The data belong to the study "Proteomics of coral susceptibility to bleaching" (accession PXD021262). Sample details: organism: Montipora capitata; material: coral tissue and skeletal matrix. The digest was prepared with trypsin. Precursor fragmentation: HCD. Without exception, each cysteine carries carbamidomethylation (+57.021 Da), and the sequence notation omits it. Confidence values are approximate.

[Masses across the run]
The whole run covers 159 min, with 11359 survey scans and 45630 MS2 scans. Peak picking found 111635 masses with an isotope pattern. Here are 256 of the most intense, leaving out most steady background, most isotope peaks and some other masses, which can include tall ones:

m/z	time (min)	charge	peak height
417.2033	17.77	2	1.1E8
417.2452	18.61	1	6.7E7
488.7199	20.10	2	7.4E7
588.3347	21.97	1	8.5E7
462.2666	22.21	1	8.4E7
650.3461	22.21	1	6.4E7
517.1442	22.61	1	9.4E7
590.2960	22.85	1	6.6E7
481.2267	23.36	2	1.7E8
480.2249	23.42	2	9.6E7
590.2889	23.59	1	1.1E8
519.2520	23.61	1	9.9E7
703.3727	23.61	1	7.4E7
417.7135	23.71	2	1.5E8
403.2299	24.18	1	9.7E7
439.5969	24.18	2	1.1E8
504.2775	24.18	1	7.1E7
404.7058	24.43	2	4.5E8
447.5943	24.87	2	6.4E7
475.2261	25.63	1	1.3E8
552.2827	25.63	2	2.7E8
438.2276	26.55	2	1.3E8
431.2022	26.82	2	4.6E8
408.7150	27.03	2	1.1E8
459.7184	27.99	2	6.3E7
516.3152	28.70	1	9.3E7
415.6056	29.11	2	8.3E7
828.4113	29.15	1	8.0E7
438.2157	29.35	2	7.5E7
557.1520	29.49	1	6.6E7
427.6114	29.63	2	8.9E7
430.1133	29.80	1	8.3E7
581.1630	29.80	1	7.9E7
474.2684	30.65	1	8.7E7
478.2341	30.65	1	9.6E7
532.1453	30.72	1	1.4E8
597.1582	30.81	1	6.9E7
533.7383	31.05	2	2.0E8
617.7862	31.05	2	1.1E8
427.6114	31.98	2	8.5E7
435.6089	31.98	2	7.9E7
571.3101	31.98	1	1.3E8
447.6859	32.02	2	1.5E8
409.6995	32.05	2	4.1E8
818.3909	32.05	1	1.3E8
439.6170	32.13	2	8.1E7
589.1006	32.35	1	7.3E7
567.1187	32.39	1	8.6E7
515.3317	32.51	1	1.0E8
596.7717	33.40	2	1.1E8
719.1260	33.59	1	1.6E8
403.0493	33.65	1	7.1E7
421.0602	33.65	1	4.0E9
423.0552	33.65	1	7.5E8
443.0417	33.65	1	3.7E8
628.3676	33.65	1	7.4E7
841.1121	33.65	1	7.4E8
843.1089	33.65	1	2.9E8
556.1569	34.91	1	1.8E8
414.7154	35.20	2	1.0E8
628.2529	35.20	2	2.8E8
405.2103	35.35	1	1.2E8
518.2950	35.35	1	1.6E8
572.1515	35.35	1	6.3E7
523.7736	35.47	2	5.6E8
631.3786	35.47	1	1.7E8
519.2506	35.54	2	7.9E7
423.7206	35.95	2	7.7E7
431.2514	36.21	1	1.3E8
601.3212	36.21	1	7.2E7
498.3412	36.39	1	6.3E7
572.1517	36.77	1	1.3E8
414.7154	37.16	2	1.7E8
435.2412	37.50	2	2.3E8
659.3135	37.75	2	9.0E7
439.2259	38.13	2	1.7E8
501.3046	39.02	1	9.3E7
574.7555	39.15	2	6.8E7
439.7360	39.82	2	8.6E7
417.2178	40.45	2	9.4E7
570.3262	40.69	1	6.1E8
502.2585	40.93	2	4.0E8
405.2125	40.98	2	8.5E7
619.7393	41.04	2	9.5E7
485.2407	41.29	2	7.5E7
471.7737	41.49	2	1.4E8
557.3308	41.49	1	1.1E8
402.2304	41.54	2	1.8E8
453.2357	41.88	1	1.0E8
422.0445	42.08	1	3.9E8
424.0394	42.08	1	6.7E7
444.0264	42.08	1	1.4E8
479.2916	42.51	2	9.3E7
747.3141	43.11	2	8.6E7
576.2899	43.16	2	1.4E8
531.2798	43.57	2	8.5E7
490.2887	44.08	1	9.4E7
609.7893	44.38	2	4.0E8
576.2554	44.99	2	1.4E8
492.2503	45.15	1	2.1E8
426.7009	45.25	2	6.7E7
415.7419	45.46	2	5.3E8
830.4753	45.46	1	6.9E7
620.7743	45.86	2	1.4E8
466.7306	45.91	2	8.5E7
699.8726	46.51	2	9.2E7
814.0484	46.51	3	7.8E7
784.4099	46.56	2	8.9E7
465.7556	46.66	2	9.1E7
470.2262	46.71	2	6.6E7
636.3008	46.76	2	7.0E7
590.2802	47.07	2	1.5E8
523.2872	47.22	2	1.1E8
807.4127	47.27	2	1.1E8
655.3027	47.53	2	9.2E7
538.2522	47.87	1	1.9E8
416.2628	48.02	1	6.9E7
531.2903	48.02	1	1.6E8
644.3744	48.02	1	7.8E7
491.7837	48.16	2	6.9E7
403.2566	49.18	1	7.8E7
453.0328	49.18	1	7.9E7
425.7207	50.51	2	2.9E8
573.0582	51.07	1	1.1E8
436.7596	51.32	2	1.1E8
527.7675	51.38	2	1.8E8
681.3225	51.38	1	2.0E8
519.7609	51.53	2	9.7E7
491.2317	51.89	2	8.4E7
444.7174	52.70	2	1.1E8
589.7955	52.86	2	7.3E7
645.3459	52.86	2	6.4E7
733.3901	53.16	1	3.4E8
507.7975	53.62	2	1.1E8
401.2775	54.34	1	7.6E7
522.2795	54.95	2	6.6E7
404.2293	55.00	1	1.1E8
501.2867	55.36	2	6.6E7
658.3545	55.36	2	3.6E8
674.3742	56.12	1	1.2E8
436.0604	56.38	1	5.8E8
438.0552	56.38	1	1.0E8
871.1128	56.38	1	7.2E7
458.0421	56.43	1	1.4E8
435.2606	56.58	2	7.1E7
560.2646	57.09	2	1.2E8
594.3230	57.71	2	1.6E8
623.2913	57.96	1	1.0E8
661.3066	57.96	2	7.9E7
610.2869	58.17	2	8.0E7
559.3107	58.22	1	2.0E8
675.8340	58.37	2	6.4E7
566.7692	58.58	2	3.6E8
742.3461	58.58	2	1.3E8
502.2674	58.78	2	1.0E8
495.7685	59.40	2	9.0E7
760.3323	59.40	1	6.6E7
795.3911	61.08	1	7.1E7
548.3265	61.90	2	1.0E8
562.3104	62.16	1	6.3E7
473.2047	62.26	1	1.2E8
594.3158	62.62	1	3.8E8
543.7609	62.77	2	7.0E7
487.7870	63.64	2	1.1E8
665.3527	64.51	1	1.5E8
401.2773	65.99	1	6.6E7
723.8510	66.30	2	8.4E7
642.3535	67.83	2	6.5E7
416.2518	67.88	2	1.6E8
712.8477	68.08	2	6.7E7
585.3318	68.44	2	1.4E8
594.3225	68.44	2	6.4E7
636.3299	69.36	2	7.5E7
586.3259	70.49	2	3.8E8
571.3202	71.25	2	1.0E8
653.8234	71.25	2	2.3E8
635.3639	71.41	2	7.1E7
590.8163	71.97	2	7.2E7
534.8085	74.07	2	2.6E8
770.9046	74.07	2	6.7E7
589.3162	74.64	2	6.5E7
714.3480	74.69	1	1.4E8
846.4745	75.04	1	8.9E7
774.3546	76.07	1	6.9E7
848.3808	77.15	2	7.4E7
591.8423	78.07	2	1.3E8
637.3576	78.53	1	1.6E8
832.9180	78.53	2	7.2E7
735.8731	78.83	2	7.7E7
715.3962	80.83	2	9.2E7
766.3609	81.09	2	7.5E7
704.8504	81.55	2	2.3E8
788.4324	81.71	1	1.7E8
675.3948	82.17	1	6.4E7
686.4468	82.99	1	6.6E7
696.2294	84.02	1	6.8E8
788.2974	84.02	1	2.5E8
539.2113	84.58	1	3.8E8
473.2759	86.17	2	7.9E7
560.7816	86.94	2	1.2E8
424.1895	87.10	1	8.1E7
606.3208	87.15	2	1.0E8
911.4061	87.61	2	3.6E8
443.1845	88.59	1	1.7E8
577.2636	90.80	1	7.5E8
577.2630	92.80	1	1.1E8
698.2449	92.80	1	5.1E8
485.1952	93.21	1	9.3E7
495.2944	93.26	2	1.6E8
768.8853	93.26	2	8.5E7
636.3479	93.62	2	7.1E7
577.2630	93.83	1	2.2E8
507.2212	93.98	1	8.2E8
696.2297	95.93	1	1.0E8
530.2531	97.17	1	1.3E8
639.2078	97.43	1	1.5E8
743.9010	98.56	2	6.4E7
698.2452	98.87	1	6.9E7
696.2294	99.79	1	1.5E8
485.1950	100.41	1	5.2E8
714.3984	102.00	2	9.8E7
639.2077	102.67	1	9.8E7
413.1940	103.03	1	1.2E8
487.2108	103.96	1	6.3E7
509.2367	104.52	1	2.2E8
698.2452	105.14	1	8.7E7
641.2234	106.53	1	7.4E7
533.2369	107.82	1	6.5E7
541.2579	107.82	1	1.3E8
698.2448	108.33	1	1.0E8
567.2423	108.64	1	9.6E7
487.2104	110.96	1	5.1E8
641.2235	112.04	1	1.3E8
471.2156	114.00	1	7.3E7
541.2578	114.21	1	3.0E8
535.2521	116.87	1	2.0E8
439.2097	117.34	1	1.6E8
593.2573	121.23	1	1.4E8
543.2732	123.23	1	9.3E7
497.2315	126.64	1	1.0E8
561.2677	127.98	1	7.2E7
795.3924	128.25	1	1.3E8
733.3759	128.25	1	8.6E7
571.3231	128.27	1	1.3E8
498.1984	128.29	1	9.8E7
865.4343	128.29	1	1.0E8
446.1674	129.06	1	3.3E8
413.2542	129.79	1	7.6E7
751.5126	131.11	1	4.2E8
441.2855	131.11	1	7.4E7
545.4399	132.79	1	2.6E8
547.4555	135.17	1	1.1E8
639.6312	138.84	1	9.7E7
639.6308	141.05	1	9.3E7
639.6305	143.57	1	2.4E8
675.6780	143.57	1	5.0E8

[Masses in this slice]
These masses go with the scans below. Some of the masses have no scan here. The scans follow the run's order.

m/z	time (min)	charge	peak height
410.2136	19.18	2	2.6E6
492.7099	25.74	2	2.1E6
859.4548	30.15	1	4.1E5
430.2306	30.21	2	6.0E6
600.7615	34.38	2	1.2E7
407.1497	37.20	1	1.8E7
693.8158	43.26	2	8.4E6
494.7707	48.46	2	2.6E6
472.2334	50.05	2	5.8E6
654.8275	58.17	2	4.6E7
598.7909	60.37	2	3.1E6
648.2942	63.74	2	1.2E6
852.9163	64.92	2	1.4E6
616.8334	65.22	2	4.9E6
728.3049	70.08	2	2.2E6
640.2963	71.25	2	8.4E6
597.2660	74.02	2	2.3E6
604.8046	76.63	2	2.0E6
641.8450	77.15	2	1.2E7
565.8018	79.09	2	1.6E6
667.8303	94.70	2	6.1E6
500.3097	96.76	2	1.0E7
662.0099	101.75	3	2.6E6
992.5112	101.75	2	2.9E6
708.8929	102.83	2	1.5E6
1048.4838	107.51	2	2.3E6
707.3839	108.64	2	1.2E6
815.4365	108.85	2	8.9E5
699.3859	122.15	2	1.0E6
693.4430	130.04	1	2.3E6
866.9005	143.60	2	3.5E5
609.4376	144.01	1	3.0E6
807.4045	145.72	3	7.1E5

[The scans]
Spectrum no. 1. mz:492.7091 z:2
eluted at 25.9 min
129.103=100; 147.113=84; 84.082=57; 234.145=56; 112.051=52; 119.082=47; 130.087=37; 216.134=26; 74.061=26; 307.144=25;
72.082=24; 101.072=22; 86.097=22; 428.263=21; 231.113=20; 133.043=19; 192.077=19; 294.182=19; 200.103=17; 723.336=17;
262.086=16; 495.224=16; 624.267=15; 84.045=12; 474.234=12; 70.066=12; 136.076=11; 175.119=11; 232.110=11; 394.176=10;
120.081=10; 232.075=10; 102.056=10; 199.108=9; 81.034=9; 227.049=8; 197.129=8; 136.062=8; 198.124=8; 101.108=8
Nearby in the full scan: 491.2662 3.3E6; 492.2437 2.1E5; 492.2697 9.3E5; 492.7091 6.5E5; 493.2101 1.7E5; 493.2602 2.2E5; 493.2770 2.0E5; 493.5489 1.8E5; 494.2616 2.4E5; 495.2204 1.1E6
Suggested sequence: TCVETSCK
Estimated confidence: near certain
Other contenders: -
Ion assignments: y1-H2O = 129.103, y1 = 147.113, imm(K-NH3) = 84.082, y1-NH3 = 130.087, a1 = 74.061, y2 = 307.144, imm(V) = 72.082, imm(C(cam)) = 133.043, y6 = 723.336, b2 = 262.086, y4 = 495.224, y5 = 624.267, imm(E-H2O) = 84.045, y3 = 394.176, imm(E) = 102.056, imm(K) = 101.108

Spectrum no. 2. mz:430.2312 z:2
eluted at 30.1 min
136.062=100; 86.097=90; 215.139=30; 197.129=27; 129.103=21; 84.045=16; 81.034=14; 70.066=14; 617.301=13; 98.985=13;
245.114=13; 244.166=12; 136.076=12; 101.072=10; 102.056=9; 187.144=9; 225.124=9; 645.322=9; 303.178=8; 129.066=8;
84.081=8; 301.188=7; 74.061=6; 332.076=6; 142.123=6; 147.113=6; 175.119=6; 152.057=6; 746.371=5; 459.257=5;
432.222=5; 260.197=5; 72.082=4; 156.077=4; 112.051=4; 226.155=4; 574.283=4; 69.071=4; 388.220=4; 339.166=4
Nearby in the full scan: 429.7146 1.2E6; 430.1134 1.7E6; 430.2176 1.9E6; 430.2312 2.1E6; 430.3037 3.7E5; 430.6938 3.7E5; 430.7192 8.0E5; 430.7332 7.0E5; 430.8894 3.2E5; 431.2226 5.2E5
Suggested sequence: ITADASGPK
Estimated confidence: near certain
Other contenders: -
Ion assignments: imm(L/I) = 86.097, b2 = 215.139, b2-H2O = 197.129, y1-H2O = 129.103, imm(P) = 70.066, y2 = 244.166, a2 = 187.144, y7 = 645.322, imm(K-NH3) = 84.081, y3 = 301.188, imm(T) = 74.061, y1 = 147.113, y8 = 746.371, y5 = 459.257, y2-H2O = 226.155, y6 = 574.283, y4 = 388.220

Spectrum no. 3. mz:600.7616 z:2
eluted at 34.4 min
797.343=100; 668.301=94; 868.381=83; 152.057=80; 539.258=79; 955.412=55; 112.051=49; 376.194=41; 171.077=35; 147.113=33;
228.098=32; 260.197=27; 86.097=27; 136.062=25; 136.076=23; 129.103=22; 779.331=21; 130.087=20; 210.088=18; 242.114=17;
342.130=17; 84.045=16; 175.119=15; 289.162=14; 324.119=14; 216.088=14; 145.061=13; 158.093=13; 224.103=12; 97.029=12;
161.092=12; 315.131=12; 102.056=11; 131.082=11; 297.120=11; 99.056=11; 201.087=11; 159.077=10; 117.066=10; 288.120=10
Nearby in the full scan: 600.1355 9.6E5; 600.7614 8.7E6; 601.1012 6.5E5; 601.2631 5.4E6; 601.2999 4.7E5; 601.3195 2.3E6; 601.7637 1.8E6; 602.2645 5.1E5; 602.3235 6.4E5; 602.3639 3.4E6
Suggested sequence: GSTSAEEYSGGR
Estimated confidence: near certain
Other contenders: -
Ion assignments: y7 = 797.343, y6 = 668.301, y8 = 868.381, y5 = 539.258, y9 = 955.412, y4 = 376.194, b3-H2O = 228.098, imm(Y) = 136.076, y7-H2O = 779.331, imm(E-H2O) = 84.045, y1 = 175.119, y3 = 289.162, b2 = 145.061, y1-NH3 = 158.093, b4-H2O = 315.131, imm(E) = 102.056, int SA-CO = 131.082, int AE = 201.087, int SA = 159.077, a2 = 117.066, int SAE = 288.120

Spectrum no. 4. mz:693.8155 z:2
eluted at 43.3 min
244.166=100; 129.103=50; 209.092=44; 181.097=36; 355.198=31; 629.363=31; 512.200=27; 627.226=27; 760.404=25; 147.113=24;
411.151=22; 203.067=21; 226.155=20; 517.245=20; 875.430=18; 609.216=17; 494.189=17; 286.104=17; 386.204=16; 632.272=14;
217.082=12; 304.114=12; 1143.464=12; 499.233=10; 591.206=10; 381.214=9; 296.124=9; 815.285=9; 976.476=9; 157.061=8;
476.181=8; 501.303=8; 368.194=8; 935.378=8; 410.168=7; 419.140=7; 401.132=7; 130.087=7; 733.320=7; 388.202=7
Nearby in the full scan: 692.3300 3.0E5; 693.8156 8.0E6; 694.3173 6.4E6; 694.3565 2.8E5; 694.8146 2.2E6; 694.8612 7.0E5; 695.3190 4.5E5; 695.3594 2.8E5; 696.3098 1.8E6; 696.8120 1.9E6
Suggested sequence: [Gln->pyro-Glu]-QPSDTDMGAKEPK
Estimated confidence: near certain
Other contenders: -
Ion assignments: y2 = 244.166, y1-H2O = 129.103, b2 = 209.092, a2 = 181.097, y3-H2O = 355.198, y6 = 629.363, b5 = 512.200, b6 = 627.226, y7 = 760.404, y1 = 147.113, b4 = 411.151, int SD = 203.067, y2-H2O = 226.155, y8 = 875.430, b6-H2O = 609.216, b5-H2O = 494.189, int SDT-H2O = 286.104, int GAKE = 386.204, int DT = 217.082, int SDT = 304.114, b11 = 1143.464, b3 = 296.124, b8 = 815.285, y9 = 976.476, y4 = 501.303, int SDTD = 419.140, y1-NH3 = 130.087, int MGAK = 388.202

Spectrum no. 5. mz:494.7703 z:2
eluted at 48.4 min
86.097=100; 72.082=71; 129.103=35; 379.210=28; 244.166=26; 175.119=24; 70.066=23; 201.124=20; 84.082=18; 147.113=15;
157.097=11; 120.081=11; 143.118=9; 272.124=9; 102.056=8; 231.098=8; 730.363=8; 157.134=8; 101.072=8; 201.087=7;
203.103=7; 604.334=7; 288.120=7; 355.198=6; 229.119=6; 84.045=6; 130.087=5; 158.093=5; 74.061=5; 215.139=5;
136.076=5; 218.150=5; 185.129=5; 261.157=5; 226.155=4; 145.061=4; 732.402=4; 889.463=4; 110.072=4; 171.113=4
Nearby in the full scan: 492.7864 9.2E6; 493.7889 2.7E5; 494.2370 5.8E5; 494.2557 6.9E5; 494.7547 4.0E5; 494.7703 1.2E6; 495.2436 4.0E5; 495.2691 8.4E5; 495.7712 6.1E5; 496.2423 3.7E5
Suggested sequence: VGDISEAVAK
Estimated confidence: near certain
Other contenders: -
Ion assignments: imm(L/I) = 86.097, imm(V) = 72.082, a2 = 129.103, y2-NH3 = 201.124, imm(K-NH3) = 84.082, y1 = 147.113, b2 = 157.097, int AV-CO = 143.118, b3 = 272.124, imm(E) = 102.056, int EA = 201.087, y6 = 604.334, int SEA = 288.120, int DI = 229.119, imm(E-H2O) = 84.045, y1-NH3 = 130.087, y2 = 218.150, y9 = 889.463, int AV = 171.113

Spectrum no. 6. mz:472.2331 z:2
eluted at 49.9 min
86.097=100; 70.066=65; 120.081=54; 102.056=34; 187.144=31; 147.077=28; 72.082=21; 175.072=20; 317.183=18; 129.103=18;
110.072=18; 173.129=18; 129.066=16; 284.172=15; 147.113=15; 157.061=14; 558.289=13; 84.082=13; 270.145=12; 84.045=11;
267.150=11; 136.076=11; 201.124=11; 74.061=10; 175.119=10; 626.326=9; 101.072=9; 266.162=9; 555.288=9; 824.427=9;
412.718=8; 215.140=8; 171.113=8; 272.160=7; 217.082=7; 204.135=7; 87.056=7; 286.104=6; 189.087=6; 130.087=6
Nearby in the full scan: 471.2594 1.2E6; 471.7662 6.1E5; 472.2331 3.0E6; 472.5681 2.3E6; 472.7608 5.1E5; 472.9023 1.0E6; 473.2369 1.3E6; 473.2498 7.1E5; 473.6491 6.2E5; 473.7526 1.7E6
Suggested sequence: TDFFTGAGK
Estimated confidence: likely
Other contenders: SESERAHK (long shot)
The fragments do not clearly separate these candidates.
Ion assignments (best match): imm(F) = 120.081, y1-H2O = 129.103, y1 = 147.113, imm(K-NH3) = 84.082, a1 = 74.061, b2 = 217.082, y2 = 204.135, a2 = 189.087, y1-NH3 = 130.087

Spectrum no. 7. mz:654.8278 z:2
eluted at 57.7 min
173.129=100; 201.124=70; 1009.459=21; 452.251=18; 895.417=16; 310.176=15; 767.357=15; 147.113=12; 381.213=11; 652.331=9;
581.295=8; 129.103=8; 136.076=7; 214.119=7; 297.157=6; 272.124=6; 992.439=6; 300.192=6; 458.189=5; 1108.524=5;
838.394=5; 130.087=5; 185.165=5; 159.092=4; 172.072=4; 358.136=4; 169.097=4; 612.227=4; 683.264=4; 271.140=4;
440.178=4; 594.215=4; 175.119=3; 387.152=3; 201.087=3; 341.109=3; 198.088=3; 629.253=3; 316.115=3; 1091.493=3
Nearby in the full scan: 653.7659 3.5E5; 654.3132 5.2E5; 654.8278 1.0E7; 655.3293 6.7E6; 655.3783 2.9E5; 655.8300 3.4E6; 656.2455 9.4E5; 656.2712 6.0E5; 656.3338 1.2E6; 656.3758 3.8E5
Suggested sequence: SLVNGADAEAAYK
Estimated confidence: near certain
Other contenders: -
Ion assignments: a2 = 173.129, b2 = 201.124, y10 = 1009.459, y4 = 452.251, y9 = 895.417, y2 = 310.176, y7 = 767.357, y1 = 147.113, y3 = 381.213, y6 = 652.331, y5 = 581.295, y1-H2O = 129.103, imm(Y) = 136.076, int VN = 214.119, int AEA = 272.124, y10-NH3 = 992.439, b3 = 300.192, y11 = 1108.524, y8 = 838.394, y1-NH3 = 130.087, int NG = 172.072, int NGAD = 358.136, int VNG = 271.140, int ADAE = 387.152, int AE = 201.087, int DAE = 316.115, y11-NH3 = 1091.493

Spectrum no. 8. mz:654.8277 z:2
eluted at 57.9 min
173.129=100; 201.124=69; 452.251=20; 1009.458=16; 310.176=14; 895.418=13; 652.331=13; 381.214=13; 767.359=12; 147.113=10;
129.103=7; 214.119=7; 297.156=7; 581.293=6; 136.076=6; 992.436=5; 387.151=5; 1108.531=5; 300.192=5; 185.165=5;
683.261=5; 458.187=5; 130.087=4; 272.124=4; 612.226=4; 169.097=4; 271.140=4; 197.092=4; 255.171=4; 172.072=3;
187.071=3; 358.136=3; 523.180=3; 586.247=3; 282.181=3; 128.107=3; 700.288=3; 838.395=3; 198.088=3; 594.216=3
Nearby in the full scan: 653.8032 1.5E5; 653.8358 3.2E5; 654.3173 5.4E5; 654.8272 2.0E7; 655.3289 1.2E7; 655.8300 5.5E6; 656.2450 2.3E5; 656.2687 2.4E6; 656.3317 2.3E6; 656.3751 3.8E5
Same precursor as scan 7 and at about the same time. Shared peaks include scan 7's y4, y5, y6, y7, y8, y9, y10 and y11.
Suggested sequence: SLVNGADAEAAYK
Estimated confidence: near certain
Other contenders: -
Ion assignments: a2 = 173.129, b2 = 201.124, y4 = 452.251, y10 = 1009.458, y2 = 310.176, y9 = 895.418, y6 = 652.331, y3 = 381.214, y7 = 767.359, y1 = 147.113, y1-H2O = 129.103, int VN = 214.119, y5 = 581.293, imm(Y) = 136.076, y10-NH3 = 992.436, int ADAE = 387.151, y11 = 1108.531, b3 = 300.192, y1-NH3 = 130.087, int AEA = 272.124, int VNG = 271.140, int NG = 172.072, int AD = 187.071, int NGAD = 358.136, b3-H2O = 282.181, y8 = 838.395

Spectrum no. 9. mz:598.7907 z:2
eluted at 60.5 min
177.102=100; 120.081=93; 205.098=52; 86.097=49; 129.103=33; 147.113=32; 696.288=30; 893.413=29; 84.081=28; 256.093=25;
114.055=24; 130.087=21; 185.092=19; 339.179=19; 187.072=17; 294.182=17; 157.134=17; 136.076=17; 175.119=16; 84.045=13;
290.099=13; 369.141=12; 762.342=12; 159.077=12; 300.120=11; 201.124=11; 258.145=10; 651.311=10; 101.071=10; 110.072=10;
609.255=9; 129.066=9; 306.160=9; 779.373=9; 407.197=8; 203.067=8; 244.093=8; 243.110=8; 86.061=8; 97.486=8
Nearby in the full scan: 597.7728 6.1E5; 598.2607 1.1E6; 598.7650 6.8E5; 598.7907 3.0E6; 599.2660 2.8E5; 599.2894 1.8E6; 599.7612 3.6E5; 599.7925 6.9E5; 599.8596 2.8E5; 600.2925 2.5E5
Suggested sequence: GFVNQNNEFK
Estimated confidence: near certain
Other contenders: -
Ion assignments: a2 = 177.102, imm(F) = 120.081, b2 = 205.098, y1-H2O = 129.103, y1 = 147.113, y7 = 893.413, imm(K-NH3) = 84.081, y1-NH3 = 130.087, y2 = 294.182, imm(E-H2O) = 84.045, y6-NH3 = 762.342, y5 = 651.311, imm(Q) = 101.071, y6 = 779.373, int NE = 244.093, int NQ = 243.110

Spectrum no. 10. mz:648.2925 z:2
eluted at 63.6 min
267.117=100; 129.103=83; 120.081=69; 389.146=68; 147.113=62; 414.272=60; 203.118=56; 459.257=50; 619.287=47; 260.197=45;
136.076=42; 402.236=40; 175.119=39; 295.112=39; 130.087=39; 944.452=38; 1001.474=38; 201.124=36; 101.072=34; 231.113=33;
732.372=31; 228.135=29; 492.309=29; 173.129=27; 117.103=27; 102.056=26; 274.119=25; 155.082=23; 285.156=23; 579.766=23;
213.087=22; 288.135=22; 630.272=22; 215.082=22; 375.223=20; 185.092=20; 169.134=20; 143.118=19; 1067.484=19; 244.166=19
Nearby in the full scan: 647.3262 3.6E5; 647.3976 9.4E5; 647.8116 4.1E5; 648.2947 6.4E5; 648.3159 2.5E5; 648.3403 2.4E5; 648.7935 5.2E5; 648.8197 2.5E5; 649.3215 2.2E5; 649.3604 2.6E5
Suggested sequence: M[Oxidation]FGPDICGPGTK
Estimated confidence: near certain
Other contenders: -
Ion assignments: a2 = 267.117, y1-H2O = 129.103, imm(F) = 120.081, y1 = 147.113, y5 = 459.257, y6 = 619.287, y4 = 402.236, b2 = 295.112, y1-NH3 = 130.087, y9 = 944.452, y10 = 1001.474, b2-CH4SO = 231.113, y7 = 732.372, b3-CH4SO = 288.135

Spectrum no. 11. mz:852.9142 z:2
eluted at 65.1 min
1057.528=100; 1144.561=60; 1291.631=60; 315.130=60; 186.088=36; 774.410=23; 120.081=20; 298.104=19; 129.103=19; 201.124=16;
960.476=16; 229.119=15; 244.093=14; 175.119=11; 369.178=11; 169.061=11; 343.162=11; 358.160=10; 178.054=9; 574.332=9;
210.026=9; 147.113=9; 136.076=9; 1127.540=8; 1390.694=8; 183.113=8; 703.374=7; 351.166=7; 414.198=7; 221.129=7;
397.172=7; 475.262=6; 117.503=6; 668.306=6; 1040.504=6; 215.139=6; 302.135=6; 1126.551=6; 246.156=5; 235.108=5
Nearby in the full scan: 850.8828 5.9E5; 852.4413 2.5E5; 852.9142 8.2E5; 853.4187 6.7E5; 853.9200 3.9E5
Suggested sequence: ANEVFSPGEAEVTQAR
Estimated confidence: near certain
Other contenders: -
Ion assignments: y10 = 1057.528, y11 = 1144.561, y12 = 1291.631, b3 = 315.130, b2 = 186.088, y7 = 774.410, imm(F) = 120.081, b3-NH3 = 298.104, int VT = 201.124, y9 = 960.476, int EV = 229.119, int NE = 244.093, y1 = 175.119, b2-NH3 = 169.061, int NEV = 343.162, y5 = 574.332, y11-NH3 = 1127.540, y13 = 1390.694, int VT-H2O = 183.113, y6 = 703.374, b4 = 414.198, b4-NH3 = 397.172, y4 = 475.262, y10-NH3 = 1040.504, y11-H2O = 1126.551, y2 = 246.156, int FS = 235.108

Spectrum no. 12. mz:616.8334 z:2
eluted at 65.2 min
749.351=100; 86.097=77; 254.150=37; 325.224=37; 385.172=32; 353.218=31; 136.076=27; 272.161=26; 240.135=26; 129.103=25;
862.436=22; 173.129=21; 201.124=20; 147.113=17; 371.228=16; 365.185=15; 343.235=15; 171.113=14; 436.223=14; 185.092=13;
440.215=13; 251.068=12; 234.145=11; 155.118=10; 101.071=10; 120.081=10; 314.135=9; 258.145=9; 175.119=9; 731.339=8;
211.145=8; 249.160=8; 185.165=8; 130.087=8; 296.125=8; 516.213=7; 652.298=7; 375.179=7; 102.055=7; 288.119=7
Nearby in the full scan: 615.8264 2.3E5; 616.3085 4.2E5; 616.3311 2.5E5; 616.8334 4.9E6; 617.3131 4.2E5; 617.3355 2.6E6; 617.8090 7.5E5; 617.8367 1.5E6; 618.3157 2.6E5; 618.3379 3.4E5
Suggested sequence: LGTVIPSEAMSK
Estimated confidence: near certain
Other contenders: -
Ion assignments: y7 = 749.351, imm(L/I) = 86.097, b3-H2O = 254.150, int PSEA = 385.172, b4-H2O = 353.218, b3 = 272.161, int GTV-H2O = 240.135, y1-H2O = 129.103, y8 = 862.436, int TV-CO = 173.129, int TV = 201.124, y1 = 147.113, b4 = 371.228, y3 = 365.185, a4 = 343.235, b2 = 171.113, y4 = 436.223, int PS = 185.092, y2 = 234.145, int PSE = 314.135, int GTV = 258.145, y7-H2O = 731.339, int IP = 211.145, y1-NH3 = 130.087, int PSE-H2O = 296.125, int PSEAM = 516.213, y6 = 652.298, y7 2+ = 375.179, imm(E) = 102.055, int SEA = 288.119

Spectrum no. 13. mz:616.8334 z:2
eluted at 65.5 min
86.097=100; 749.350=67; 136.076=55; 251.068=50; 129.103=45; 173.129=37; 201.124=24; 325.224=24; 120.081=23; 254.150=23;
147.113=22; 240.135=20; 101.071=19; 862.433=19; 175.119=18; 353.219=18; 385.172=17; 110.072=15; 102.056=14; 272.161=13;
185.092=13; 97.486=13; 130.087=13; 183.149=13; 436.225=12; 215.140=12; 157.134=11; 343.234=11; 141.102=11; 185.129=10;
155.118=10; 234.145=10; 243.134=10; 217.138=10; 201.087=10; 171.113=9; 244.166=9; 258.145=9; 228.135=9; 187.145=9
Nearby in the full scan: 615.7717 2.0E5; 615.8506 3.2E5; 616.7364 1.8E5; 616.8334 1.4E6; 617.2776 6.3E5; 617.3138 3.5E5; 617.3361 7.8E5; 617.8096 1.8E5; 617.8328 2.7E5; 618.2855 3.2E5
The same precursor as scan 12 and at about the same time. The peaks in common include scan 12's b2, b3, y1, y2, y4, y7 and y8.
Suggested sequence: LGTVIPSEAMSK
Estimated confidence: near certain
Other contenders: -
Ion assignments: imm(L/I) = 86.097, y7 = 749.350, y1-H2O = 129.103, b3-H2O = 254.150, y1 = 147.113, int GTV-H2O = 240.135, y8 = 862.433, b4-H2O = 353.219, int PSEA = 385.172, imm(E) = 102.056, b3 = 272.161, y1-NH3 = 130.087, y4 = 436.225, y2 = 234.145, b2 = 171.113, a3 = 244.166, int GTV = 258.145

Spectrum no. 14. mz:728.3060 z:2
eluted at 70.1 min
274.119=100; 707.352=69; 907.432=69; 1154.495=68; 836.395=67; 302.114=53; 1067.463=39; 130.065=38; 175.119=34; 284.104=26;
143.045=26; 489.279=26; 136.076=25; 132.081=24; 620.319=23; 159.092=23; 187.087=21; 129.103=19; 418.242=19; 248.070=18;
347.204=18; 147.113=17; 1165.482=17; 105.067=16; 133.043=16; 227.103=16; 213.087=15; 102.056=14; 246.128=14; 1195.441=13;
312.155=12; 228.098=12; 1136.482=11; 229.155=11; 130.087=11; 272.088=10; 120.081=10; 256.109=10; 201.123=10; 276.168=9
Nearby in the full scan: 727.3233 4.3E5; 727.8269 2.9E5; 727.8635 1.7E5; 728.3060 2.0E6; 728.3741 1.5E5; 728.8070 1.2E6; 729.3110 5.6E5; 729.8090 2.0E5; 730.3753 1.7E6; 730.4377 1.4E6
Suggested sequence: DWSCAESMAAATR
Estimated confidence: near certain
Other contenders: -
Ion assignments: a2 = 274.119, y7 = 707.352, y9 = 907.432, y11 = 1154.495, y8 = 836.395, b2 = 302.114, y10 = 1067.463, y1 = 175.119, b2-H2O = 284.104, y5 = 489.279, y6 = 620.319, imm(W) = 159.092, y4 = 418.242, int SC = 248.070, y3 = 347.204, imm(C(cam)) = 133.043, imm(E) = 102.056, y11-H2O = 1136.482, y2 = 276.168

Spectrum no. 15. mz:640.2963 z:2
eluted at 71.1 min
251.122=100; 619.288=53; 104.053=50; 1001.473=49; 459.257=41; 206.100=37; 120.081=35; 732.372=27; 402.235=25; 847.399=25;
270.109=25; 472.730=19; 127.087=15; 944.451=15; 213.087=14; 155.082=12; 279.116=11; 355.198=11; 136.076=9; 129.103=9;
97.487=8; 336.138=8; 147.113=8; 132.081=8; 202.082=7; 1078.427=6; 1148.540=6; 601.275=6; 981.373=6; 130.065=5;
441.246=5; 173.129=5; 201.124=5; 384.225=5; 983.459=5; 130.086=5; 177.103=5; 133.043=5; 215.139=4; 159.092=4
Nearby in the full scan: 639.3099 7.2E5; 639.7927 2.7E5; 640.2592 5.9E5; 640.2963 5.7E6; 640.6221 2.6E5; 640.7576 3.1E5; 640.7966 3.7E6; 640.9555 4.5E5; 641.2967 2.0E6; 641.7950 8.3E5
Against scan 10, the neutral mass is about 15.99 Da lighter. Recurring here: scan 10's y1, y4, y5, y6, y7, y9 and y10. Shifted by that mass: scan 10's b2 to 279.116.
Suggested sequence: MFGPDICGPGTK
Estimated confidence: near certain
Other contenders: -
Ion assignments: a2 = 251.122, y6 = 619.288, imm(M) = 104.053, y10 = 1001.473, y5 = 459.257, imm(F) = 120.081, y7 = 732.372, y4 = 402.235, y8 = 847.399, int GPD = 270.109, y9 2+ = 472.730, int GP-CO = 127.087, y9 = 944.451, int PD = 213.087, int GP = 155.082, b2 = 279.116, y1-H2O = 129.103, b3 = 336.138, y1 = 147.113, y11 = 1148.540, y6-H2O = 601.275, y5-H2O = 441.246, y4-H2O = 384.225, y10-H2O = 983.459, y1-NH3 = 130.086, imm(C(cam)) = 133.043

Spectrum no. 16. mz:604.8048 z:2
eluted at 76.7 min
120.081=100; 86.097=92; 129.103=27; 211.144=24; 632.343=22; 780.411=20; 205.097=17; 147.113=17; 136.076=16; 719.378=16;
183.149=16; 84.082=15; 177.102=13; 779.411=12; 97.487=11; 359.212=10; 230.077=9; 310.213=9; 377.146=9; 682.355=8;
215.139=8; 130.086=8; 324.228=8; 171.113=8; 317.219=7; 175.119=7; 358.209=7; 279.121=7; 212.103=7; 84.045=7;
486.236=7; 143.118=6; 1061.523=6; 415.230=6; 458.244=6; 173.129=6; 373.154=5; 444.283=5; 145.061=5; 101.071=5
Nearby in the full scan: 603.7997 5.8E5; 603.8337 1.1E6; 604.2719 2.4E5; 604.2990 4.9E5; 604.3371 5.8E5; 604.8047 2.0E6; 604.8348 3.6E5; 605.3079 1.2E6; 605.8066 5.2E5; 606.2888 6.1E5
Suggested sequence: FGGDLSPSMGLK
Estimated confidence: near certain
Other contenders: -
Ion assignments: imm(F) = 120.081, imm(L/I) = 86.097, y1-H2O = 129.103, y6 = 632.343, b2 = 205.097, y1 = 147.113, y7 = 719.378, imm(K-NH3) = 84.082, a2 = 177.102, int GGD = 230.077, b4 = 377.146, y1-NH3 = 130.086, int GL = 171.113, y3 = 317.219, int PSMGL = 486.236, int GL-CO = 143.118, y11 = 1061.523, int PSMG = 373.154

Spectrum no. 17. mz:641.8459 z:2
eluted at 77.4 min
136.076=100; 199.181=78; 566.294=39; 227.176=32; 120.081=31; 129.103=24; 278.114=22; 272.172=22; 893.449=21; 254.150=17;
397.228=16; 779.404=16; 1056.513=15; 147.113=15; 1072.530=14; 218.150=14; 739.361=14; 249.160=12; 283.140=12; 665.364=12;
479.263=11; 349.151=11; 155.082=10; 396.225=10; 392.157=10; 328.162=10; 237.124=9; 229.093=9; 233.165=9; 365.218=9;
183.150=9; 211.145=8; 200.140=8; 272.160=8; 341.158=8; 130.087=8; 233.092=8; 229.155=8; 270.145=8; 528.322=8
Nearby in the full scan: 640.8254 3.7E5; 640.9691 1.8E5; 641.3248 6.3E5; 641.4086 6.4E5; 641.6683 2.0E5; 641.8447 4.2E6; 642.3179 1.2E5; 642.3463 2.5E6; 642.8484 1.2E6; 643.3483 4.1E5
Suggested sequence: LLYNNVSNFAK
Estimated confidence: near certain
Other contenders: -
Ion assignments: imm(Y) = 136.076, a2 = 199.181, y5 = 566.294, b2 = 227.176, imm(F) = 120.081, y1-H2O = 129.103, int YN = 278.114, y8 = 893.449, y7 = 779.404, y9 = 1056.513, y1 = 147.113, y2 = 218.150, y6 = 665.364, y4 = 479.263, int SNF = 349.151, int YNN = 392.157, int NNV = 328.162, int NN = 229.093, y3 = 365.218, y2-H2O = 200.140, y1-NH3 = 130.087

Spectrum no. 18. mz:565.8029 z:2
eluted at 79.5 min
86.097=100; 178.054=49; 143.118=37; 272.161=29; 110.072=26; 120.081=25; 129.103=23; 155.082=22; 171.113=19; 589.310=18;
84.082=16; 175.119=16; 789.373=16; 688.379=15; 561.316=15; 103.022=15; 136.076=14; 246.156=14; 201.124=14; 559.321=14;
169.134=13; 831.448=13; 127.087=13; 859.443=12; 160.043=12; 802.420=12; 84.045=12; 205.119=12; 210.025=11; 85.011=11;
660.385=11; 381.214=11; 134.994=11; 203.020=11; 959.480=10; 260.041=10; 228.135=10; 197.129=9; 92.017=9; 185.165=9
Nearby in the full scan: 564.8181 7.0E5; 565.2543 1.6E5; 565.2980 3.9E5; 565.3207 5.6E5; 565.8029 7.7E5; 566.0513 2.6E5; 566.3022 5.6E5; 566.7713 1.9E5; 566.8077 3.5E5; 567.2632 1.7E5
Suggested sequence: ARDFVVNGPGV
Estimated confidence: likely
Other contenders: -
Ion assignments: y3 = 272.161, imm(F) = 120.081, b5 = 589.310, b6 = 688.379, a5 = 561.316, a8 = 831.448, b8 = 859.443, b7 = 802.420, a6 = 660.385

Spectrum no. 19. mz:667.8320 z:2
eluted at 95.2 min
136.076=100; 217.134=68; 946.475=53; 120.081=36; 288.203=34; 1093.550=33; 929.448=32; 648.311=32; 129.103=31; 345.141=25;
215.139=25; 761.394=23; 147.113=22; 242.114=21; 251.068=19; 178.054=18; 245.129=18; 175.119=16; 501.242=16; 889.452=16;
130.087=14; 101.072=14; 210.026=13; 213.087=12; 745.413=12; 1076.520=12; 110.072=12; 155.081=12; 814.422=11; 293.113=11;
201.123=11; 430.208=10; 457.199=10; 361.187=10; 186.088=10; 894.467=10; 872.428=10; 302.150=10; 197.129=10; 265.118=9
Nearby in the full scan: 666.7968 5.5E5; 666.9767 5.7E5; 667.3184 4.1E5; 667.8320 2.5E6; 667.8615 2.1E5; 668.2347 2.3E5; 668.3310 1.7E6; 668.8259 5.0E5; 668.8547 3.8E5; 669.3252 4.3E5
Suggested sequence: SGPFGQLFRPDN
Estimated confidence: toss-up
Other contenders: SGPFGQIFRPDN (toss-up)
The sequence fits with Ile and with Leu.
Ion assignments (best match): y8 = 946.475, imm(F) = 120.081, y9 = 1093.550, y8-NH3 = 929.448, y5 = 648.311, y3 = 345.141, y6 = 761.394, b3 = 242.114, y4 = 501.242, y7 = 889.452, imm(Q) = 101.072, y9-NH3 = 1076.520, int PFGQ = 430.208, y7-NH3 = 872.428, int GPF = 302.150

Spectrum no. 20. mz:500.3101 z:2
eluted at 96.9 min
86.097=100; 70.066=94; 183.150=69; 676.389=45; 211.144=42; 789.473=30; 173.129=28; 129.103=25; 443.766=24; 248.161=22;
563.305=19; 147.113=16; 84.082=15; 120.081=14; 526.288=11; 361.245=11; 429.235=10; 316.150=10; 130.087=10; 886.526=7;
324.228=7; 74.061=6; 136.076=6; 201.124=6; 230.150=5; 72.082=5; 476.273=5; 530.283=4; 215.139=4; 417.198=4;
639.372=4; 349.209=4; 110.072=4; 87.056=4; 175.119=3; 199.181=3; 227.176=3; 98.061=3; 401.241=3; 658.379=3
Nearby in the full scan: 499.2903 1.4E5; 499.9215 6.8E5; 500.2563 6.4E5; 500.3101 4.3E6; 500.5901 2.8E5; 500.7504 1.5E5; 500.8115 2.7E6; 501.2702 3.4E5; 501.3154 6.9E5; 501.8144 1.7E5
Suggested sequence: IPLLSDITK
Estimated confidence: near certain
Other contenders: -
Ion assignments: imm(L/I) = 86.097, imm(P) = 70.066, a2 = 183.150, y6 = 676.389, b2 = 211.144, y7 = 789.473, int LS-CO = 173.129, y1-H2O = 129.103, y8 2+ = 443.766, y2 = 248.161, y5 = 563.305, y1 = 147.113, imm(K-NH3) = 84.082, int PLLSD = 526.288, y3 = 361.245, int LLSD = 429.235, int LSD = 316.150, y1-NH3 = 130.087, y8 = 886.526, b3 = 324.228, imm(T) = 74.061, int LS = 201.124, y2-H2O = 230.150, y4 = 476.273, int IT = 215.139, int SDIT = 417.198, b6 = 639.372, int LL-CO = 199.181, int LL = 227.176, y6-H2O = 658.379

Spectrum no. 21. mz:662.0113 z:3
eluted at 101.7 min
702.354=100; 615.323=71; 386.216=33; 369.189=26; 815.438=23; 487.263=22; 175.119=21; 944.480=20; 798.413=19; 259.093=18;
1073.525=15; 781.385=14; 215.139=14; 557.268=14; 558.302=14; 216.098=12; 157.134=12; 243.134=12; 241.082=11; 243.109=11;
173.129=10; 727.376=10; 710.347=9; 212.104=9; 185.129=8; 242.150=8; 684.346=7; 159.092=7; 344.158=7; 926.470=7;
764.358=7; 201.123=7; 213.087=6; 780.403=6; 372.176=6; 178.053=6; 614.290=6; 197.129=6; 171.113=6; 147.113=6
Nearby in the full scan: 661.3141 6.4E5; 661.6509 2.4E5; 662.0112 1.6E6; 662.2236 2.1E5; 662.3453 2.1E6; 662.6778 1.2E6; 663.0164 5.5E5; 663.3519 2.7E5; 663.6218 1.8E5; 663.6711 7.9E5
Suggested sequence: TNQNVGLAIEELSGATPNR
Estimated confidence: near certain
Other contenders: -
Ion assignments: y7 = 702.354, y6 = 615.323, y3 = 386.216, y3-NH3 = 369.189, y8 = 815.438, y4 = 487.263, y1 = 175.119, y9 = 944.480, b8 = 798.413, int EE = 259.093, y10 = 1073.525, b8-NH3 = 781.385, int IE-CO = 215.139, b5 = 557.268, y5 = 558.302, b2 = 216.098, int LA-CO = 157.134, int IE = 243.134, int EE-H2O = 241.082, int NQ = 243.109, int LS-CO = 173.129, b7 = 727.376, b7-NH3 = 710.347, int PN = 212.104, int LA = 185.129, int GLA = 242.150, y7-H2O = 684.346, b3 = 344.158, y9-H2O = 926.470, int LS = 201.123, b8-H2O = 780.403, int IEE = 372.176, b6 = 614.290, int GL = 171.113

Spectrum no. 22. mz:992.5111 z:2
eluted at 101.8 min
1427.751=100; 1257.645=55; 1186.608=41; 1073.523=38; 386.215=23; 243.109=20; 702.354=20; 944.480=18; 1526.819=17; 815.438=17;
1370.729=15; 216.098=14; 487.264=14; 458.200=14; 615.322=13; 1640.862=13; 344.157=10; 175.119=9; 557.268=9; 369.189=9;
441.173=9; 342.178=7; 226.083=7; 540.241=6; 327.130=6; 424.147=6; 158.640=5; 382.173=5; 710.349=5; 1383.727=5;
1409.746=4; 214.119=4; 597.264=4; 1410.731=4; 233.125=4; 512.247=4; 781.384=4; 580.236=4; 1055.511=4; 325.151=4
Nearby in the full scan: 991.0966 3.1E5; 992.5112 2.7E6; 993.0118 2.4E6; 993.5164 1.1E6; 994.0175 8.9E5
The same neutral mass as scan 21, at another charge and at about the same time. Recurring here: that scan's y1, y3, y4, y6, y7, y8, y9 and y10.
Suggested sequence: TNQNVGLAIEELSGATPNR
Estimated confidence: near certain
Other contenders: -
Ion assignments: y14 = 1427.751, y12 = 1257.645, y11 = 1186.608, y10 = 1073.523, y3 = 386.215, int NQ = 243.109, y7 = 702.354, y9 = 944.480, y15 = 1526.819, y8 = 815.438, y13 = 1370.729, b2 = 216.098, y4 = 487.264, b4 = 458.200, y6 = 615.322, y16 = 1640.862, b3 = 344.157, y1 = 175.119, b5 = 557.268, y3-NH3 = 369.189, b4-NH3 = 441.173, int QNV = 342.178, b5-NH3 = 540.241, b3-NH3 = 327.130, b7-NH3 = 710.349, y14-H2O = 1409.746, int NV = 214.119, b6-NH3 = 597.264, y14-NH3 = 1410.731, b8-NH3 = 781.384, y10-H2O = 1055.511

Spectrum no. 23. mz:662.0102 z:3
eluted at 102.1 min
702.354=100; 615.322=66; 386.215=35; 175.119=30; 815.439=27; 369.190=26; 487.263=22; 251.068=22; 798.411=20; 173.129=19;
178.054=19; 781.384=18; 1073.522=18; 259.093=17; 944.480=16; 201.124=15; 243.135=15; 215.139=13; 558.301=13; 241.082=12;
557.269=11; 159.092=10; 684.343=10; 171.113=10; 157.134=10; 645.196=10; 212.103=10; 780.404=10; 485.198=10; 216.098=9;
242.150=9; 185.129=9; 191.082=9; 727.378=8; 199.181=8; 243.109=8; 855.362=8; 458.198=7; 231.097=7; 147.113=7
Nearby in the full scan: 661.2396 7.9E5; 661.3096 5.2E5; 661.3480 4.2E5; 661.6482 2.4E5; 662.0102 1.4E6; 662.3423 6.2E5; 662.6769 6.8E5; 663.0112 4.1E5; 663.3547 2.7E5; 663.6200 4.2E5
The same neutral mass as scan 22, in a different charge state and at about the same time. The peaks in common include scan 22's y1, y3, y4, y6, y7, y8, y9 and y10.
Suggested sequence: TNQNVGLAIEELSGATPNR
Estimated confidence: near certain
Other contenders: -
Ion assignments: y7 = 702.354, y6 = 615.322, y3 = 386.215, y1 = 175.119, y8 = 815.439, y3-NH3 = 369.190, y4 = 487.263, b8 = 798.411, int LS-CO = 173.129, b8-NH3 = 781.384, y10 = 1073.522, int EE = 259.093, y9 = 944.480, int LS = 201.124, int IE = 243.135, int IE-CO = 215.139, y5 = 558.301, int EE-H2O = 241.082, b5 = 557.269, y7-H2O = 684.343, int GL = 171.113, int LA-CO = 157.134, int PN = 212.103, b8-H2O = 780.404, b2 = 216.098, int GLA = 242.150, int LA = 185.129, b7 = 727.378, int NQ = 243.109, b4 = 458.198, int EE-CO = 231.097

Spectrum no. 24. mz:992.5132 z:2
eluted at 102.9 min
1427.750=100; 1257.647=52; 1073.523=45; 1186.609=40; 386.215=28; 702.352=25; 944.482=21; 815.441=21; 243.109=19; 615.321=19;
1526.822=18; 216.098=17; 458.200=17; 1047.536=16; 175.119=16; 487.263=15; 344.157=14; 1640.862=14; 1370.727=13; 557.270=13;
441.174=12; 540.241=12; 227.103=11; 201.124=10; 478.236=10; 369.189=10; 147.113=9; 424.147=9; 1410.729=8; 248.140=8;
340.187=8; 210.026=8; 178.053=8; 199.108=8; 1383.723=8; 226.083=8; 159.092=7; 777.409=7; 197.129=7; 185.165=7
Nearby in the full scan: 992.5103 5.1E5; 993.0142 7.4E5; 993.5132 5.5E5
The same neutral mass as scan 21, at another charge. Recurring here: scan 21's y1, y3, y4, y6, y7, y8, y9 and y10.
Suggested sequence: TNQNVGLAIEELSGATPNR
Estimated confidence: near certain
Other contenders: -
Ion assignments: y14 = 1427.750, y12 = 1257.647, y10 = 1073.523, y11 = 1186.609, y3 = 386.215, y7 = 702.352, y9 = 944.482, y8 = 815.441, int NQ = 243.109, y6 = 615.321, y15 = 1526.822, b2 = 216.098, b4 = 458.200, y1 = 175.119, y4 = 487.263, b3 = 344.157, y16 = 1640.862, y13 = 1370.727, b5 = 557.270, b4-NH3 = 441.174, b5-NH3 = 540.241, int LS = 201.124, y3-NH3 = 369.189, y14-NH3 = 1410.729, int TP = 199.108

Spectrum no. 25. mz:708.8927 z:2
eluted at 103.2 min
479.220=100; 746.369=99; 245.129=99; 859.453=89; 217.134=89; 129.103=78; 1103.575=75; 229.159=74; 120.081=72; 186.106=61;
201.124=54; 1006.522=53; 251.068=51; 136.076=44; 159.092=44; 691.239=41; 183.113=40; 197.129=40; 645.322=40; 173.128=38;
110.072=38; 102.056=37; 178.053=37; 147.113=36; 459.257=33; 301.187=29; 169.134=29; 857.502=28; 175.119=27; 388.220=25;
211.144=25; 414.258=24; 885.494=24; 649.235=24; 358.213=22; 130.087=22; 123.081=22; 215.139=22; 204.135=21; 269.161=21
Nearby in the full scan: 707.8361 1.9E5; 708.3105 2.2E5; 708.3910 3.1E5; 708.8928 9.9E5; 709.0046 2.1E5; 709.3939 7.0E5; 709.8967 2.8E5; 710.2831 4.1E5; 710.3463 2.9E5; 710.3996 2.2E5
Against scan 2, the neutral mass is about 557.32 Da heavier. Shared peaks include that scan's y1, y3, y4, y5, y7 and y8.
Suggested sequence: ISLPFITADASGPK
Estimated confidence: near certain
Other contenders: -
Ion assignments: y8 = 746.369, y9 = 859.453, y1-H2O = 129.103, y11 = 1103.575, imm(F) = 120.081, b2 = 201.124, y10 = 1006.522, b2-H2O = 183.113, y7 = 645.322, a2 = 173.128, y1 = 147.113, y5 = 459.257, y3 = 301.187, y4 = 388.220, int LPF = 358.213, y1-NH3 = 130.087

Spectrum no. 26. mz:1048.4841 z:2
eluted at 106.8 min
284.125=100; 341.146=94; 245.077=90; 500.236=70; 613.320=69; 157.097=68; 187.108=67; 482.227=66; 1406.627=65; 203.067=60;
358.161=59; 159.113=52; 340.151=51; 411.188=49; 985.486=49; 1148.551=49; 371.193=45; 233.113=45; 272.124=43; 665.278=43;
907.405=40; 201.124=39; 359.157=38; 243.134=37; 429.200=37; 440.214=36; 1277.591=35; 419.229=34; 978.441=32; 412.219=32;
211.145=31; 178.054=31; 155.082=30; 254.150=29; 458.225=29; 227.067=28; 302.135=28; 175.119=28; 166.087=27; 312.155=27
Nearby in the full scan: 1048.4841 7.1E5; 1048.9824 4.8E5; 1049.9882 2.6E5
Suggested sequence: EDLAALEKDYEEVGVDSVD
Estimated confidence: near certain
Other contenders: -
Ion assignments: b2 = 245.077, b5 = 500.236, b6 = 613.320, int VG = 157.097, int SV = 187.108, b5-H2O = 482.227, b12 = 1406.627, int DS = 203.067, b3 = 358.161, int SV-CO = 159.113, b3-H2O = 340.151, b4-H2O = 411.188, b9 = 985.486, b10 = 1148.551, int DLAA = 371.193, y2 = 233.113, int GVD = 272.124, int GVDS = 359.157, int LE = 243.134, b4 = 429.200, b11 = 1277.591, b2-H2O = 227.067, y3-H2O = 302.135

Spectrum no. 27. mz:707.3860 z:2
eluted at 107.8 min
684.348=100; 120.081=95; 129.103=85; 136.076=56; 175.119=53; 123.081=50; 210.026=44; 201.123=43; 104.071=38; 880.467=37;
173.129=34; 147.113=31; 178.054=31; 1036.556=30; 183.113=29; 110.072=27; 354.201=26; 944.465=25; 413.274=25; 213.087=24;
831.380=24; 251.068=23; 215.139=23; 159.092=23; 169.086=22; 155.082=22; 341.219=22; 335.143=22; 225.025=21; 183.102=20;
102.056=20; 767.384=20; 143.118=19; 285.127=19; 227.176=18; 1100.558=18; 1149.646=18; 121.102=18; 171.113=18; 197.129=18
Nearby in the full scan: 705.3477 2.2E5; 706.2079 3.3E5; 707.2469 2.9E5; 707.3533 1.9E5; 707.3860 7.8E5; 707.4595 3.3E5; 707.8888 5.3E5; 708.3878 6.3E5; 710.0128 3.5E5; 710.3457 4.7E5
Suggested sequence: VTIGVLM[Oxidation]PPWER
Estimated confidence: near certain
Other contenders: -
Ion assignments: y5 = 684.348, y1 = 175.119, b2 = 201.123, y7-CH4SO = 880.467, a2 = 173.129, y9-CH4SO = 1036.556, b2-H2O = 183.113, y7 = 944.465, y6 = 831.380, imm(W) = 159.092, imm(E) = 102.056, y6-CH4SO = 767.384, y9 = 1100.558, y10-CH4SO = 1149.646

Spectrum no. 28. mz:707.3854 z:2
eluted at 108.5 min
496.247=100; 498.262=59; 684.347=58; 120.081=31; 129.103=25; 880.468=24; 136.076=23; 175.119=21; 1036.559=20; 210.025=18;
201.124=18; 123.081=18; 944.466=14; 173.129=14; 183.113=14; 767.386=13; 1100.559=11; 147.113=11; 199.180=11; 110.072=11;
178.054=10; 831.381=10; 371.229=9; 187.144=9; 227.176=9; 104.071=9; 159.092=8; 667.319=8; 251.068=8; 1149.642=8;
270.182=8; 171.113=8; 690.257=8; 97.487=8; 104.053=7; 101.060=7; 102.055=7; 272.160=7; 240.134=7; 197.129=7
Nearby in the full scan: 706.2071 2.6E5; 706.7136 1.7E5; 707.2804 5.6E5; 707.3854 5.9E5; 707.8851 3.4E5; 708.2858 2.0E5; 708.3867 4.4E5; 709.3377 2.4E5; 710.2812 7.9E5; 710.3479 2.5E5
The same precursor as scan 27. The peaks in common include scan 27's b2, y1, y5, y6, y7 and y9.
Suggested sequence: VTIGVLM[Oxidation]PPWER
Estimated confidence: near certain
Other contenders: -
Ion assignments: y5 = 684.347, y7-CH4SO = 880.468, y1 = 175.119, y9-CH4SO = 1036.559, b2 = 201.124, y7 = 944.466, a2 = 173.129, b2-H2O = 183.113, y6-CH4SO = 767.386, y9 = 1100.559, y6 = 831.381, b4 = 371.229, imm(W) = 159.092, y5-NH3 = 667.319, y10-CH4SO = 1149.642, int IGV = 270.182, imm(M) = 104.053, imm(E) = 102.055, int TIG = 272.160

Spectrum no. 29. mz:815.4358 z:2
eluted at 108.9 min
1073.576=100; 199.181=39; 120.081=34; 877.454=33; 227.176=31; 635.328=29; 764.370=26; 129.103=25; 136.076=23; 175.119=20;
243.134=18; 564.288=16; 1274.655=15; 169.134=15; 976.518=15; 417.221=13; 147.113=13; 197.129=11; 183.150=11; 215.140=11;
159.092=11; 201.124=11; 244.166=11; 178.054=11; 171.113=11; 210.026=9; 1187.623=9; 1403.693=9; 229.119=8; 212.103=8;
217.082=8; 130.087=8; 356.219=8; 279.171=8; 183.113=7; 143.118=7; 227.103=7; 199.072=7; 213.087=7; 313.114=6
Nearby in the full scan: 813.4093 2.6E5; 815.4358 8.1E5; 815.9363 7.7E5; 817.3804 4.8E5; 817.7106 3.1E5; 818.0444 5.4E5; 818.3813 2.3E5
Suggested sequence: LLESNPVLEAFGNAR
Estimated confidence: near certain
Other contenders: -
Ion assignments: y10 = 1073.576, a2 = 199.181, imm(F) = 120.081, y8 = 877.454, b2 = 227.176, y6 = 635.328, y7 = 764.370, y1 = 175.119, int LE = 243.134, y5 = 564.288, y12 = 1274.655, int PV-CO = 169.134, y9 = 976.518, y4 = 417.221, int PV = 197.129, int LE-CO = 215.140, y11 = 1187.623, y13 = 1403.693, int NP = 212.103, int ES = 217.082, b3 = 356.219, int ES-H2O = 199.072

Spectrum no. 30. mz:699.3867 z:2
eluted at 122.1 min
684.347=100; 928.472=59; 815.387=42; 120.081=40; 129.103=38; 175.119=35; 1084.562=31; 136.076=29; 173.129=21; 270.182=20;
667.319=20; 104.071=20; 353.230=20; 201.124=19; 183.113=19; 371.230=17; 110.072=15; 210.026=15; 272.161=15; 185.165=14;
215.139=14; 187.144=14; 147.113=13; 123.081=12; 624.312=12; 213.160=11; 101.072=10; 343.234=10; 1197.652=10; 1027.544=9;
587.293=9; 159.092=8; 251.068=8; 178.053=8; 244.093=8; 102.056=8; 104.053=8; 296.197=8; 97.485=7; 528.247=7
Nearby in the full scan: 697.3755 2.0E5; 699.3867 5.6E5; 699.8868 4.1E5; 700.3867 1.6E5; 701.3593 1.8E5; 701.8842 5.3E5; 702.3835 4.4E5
Against scan 28, the neutral mass is about 16.00 Da lighter. Recurring here: that scan's b2, b4, y1 and y5. Moved by the same mass: scan 28's y6 to 815.387, y7 to 928.472, y9 to 1084.562.
Suggested sequence: VTIGVLMPPWER
Estimated confidence: near certain
Other contenders: -
Ion assignments: y5 = 684.347, y7 = 928.472, y6 = 815.387, y1 = 175.119, y9 = 1084.562, a2 = 173.129, int IGV = 270.182, y5-NH3 = 667.319, b2 = 201.124, b2-H2O = 183.113, b4 = 371.230, int TIG = 272.161, int VL-CO = 185.165, int TI = 215.139, int TI-CO = 187.144, int VL = 213.160, a4 = 343.234, y10 = 1197.652, y8 = 1027.544, y4 = 587.293, imm(W) = 159.092, imm(E) = 102.056, imm(M) = 104.053, b3-H2O = 296.197

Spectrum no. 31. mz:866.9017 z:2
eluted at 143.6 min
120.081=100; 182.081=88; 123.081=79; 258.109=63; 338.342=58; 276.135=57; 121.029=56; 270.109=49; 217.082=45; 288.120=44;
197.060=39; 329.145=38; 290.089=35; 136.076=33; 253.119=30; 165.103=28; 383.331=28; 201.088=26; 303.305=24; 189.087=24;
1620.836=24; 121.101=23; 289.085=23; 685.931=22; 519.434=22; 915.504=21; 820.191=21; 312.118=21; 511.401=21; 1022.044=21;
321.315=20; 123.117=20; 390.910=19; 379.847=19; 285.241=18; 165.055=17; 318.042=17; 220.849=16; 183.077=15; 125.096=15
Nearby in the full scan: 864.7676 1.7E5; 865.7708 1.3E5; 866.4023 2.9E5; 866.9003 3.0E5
Suggested sequence: not identified

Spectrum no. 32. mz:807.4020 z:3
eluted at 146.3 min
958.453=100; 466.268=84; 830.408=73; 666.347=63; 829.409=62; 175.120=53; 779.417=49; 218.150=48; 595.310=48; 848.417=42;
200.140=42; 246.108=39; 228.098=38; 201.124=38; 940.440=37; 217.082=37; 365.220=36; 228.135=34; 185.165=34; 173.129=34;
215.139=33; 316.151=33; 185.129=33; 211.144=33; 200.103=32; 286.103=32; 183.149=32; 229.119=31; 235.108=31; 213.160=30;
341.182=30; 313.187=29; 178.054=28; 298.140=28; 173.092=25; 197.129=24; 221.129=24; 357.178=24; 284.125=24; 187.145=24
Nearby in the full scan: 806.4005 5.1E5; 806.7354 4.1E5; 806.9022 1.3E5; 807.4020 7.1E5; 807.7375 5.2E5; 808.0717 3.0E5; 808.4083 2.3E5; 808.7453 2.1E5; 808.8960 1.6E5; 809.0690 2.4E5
Suggested sequence: no confident match

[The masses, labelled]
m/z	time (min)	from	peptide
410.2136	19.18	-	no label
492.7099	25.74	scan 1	TCVETSCK
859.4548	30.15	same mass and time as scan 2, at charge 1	ITADASGPK
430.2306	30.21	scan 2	ITADASGPK
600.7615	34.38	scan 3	GSTSAEEYSGGR
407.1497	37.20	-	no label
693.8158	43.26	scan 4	[Gln->pyro-Glu]-QPSDTDMGAKEPK
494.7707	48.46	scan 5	VGDISEAVAK
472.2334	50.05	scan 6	TDFFTGAGK (uncertain)
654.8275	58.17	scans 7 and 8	SLVNGADAEAAYK
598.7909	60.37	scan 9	GFVNQNNEFK
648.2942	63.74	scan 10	M[Oxidation]FGPDICGPGTK
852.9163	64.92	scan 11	ANEVFSPGEAEVTQAR
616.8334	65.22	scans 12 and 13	LGTVIPSEAMSK
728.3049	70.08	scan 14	DWSCAESMAAATR
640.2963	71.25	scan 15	MFGPDICGPGTK
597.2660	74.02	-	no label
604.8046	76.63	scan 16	FGGDLSPSMGLK
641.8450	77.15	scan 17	LLYNNVSNFAK
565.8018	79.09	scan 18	ARDFVVNGPGV (uncertain)
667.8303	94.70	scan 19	SGPFGQLFRPDN (I or L uncertain)
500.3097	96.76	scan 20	IPLLSDITK
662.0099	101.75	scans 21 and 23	TNQNVGLAIEELSGATPNR
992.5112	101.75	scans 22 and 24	TNQNVGLAIEELSGATPNR
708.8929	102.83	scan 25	ISLPFITADASGPK
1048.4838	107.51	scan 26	EDLAALEKDYEEVGVDSVD
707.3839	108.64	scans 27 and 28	VTIGVLM[Oxidation]PPWER
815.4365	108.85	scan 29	LLESNPVLEAFGNAR
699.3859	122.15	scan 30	VTIGVLMPPWER
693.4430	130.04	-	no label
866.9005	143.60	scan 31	no label
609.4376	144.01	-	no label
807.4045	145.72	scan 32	no label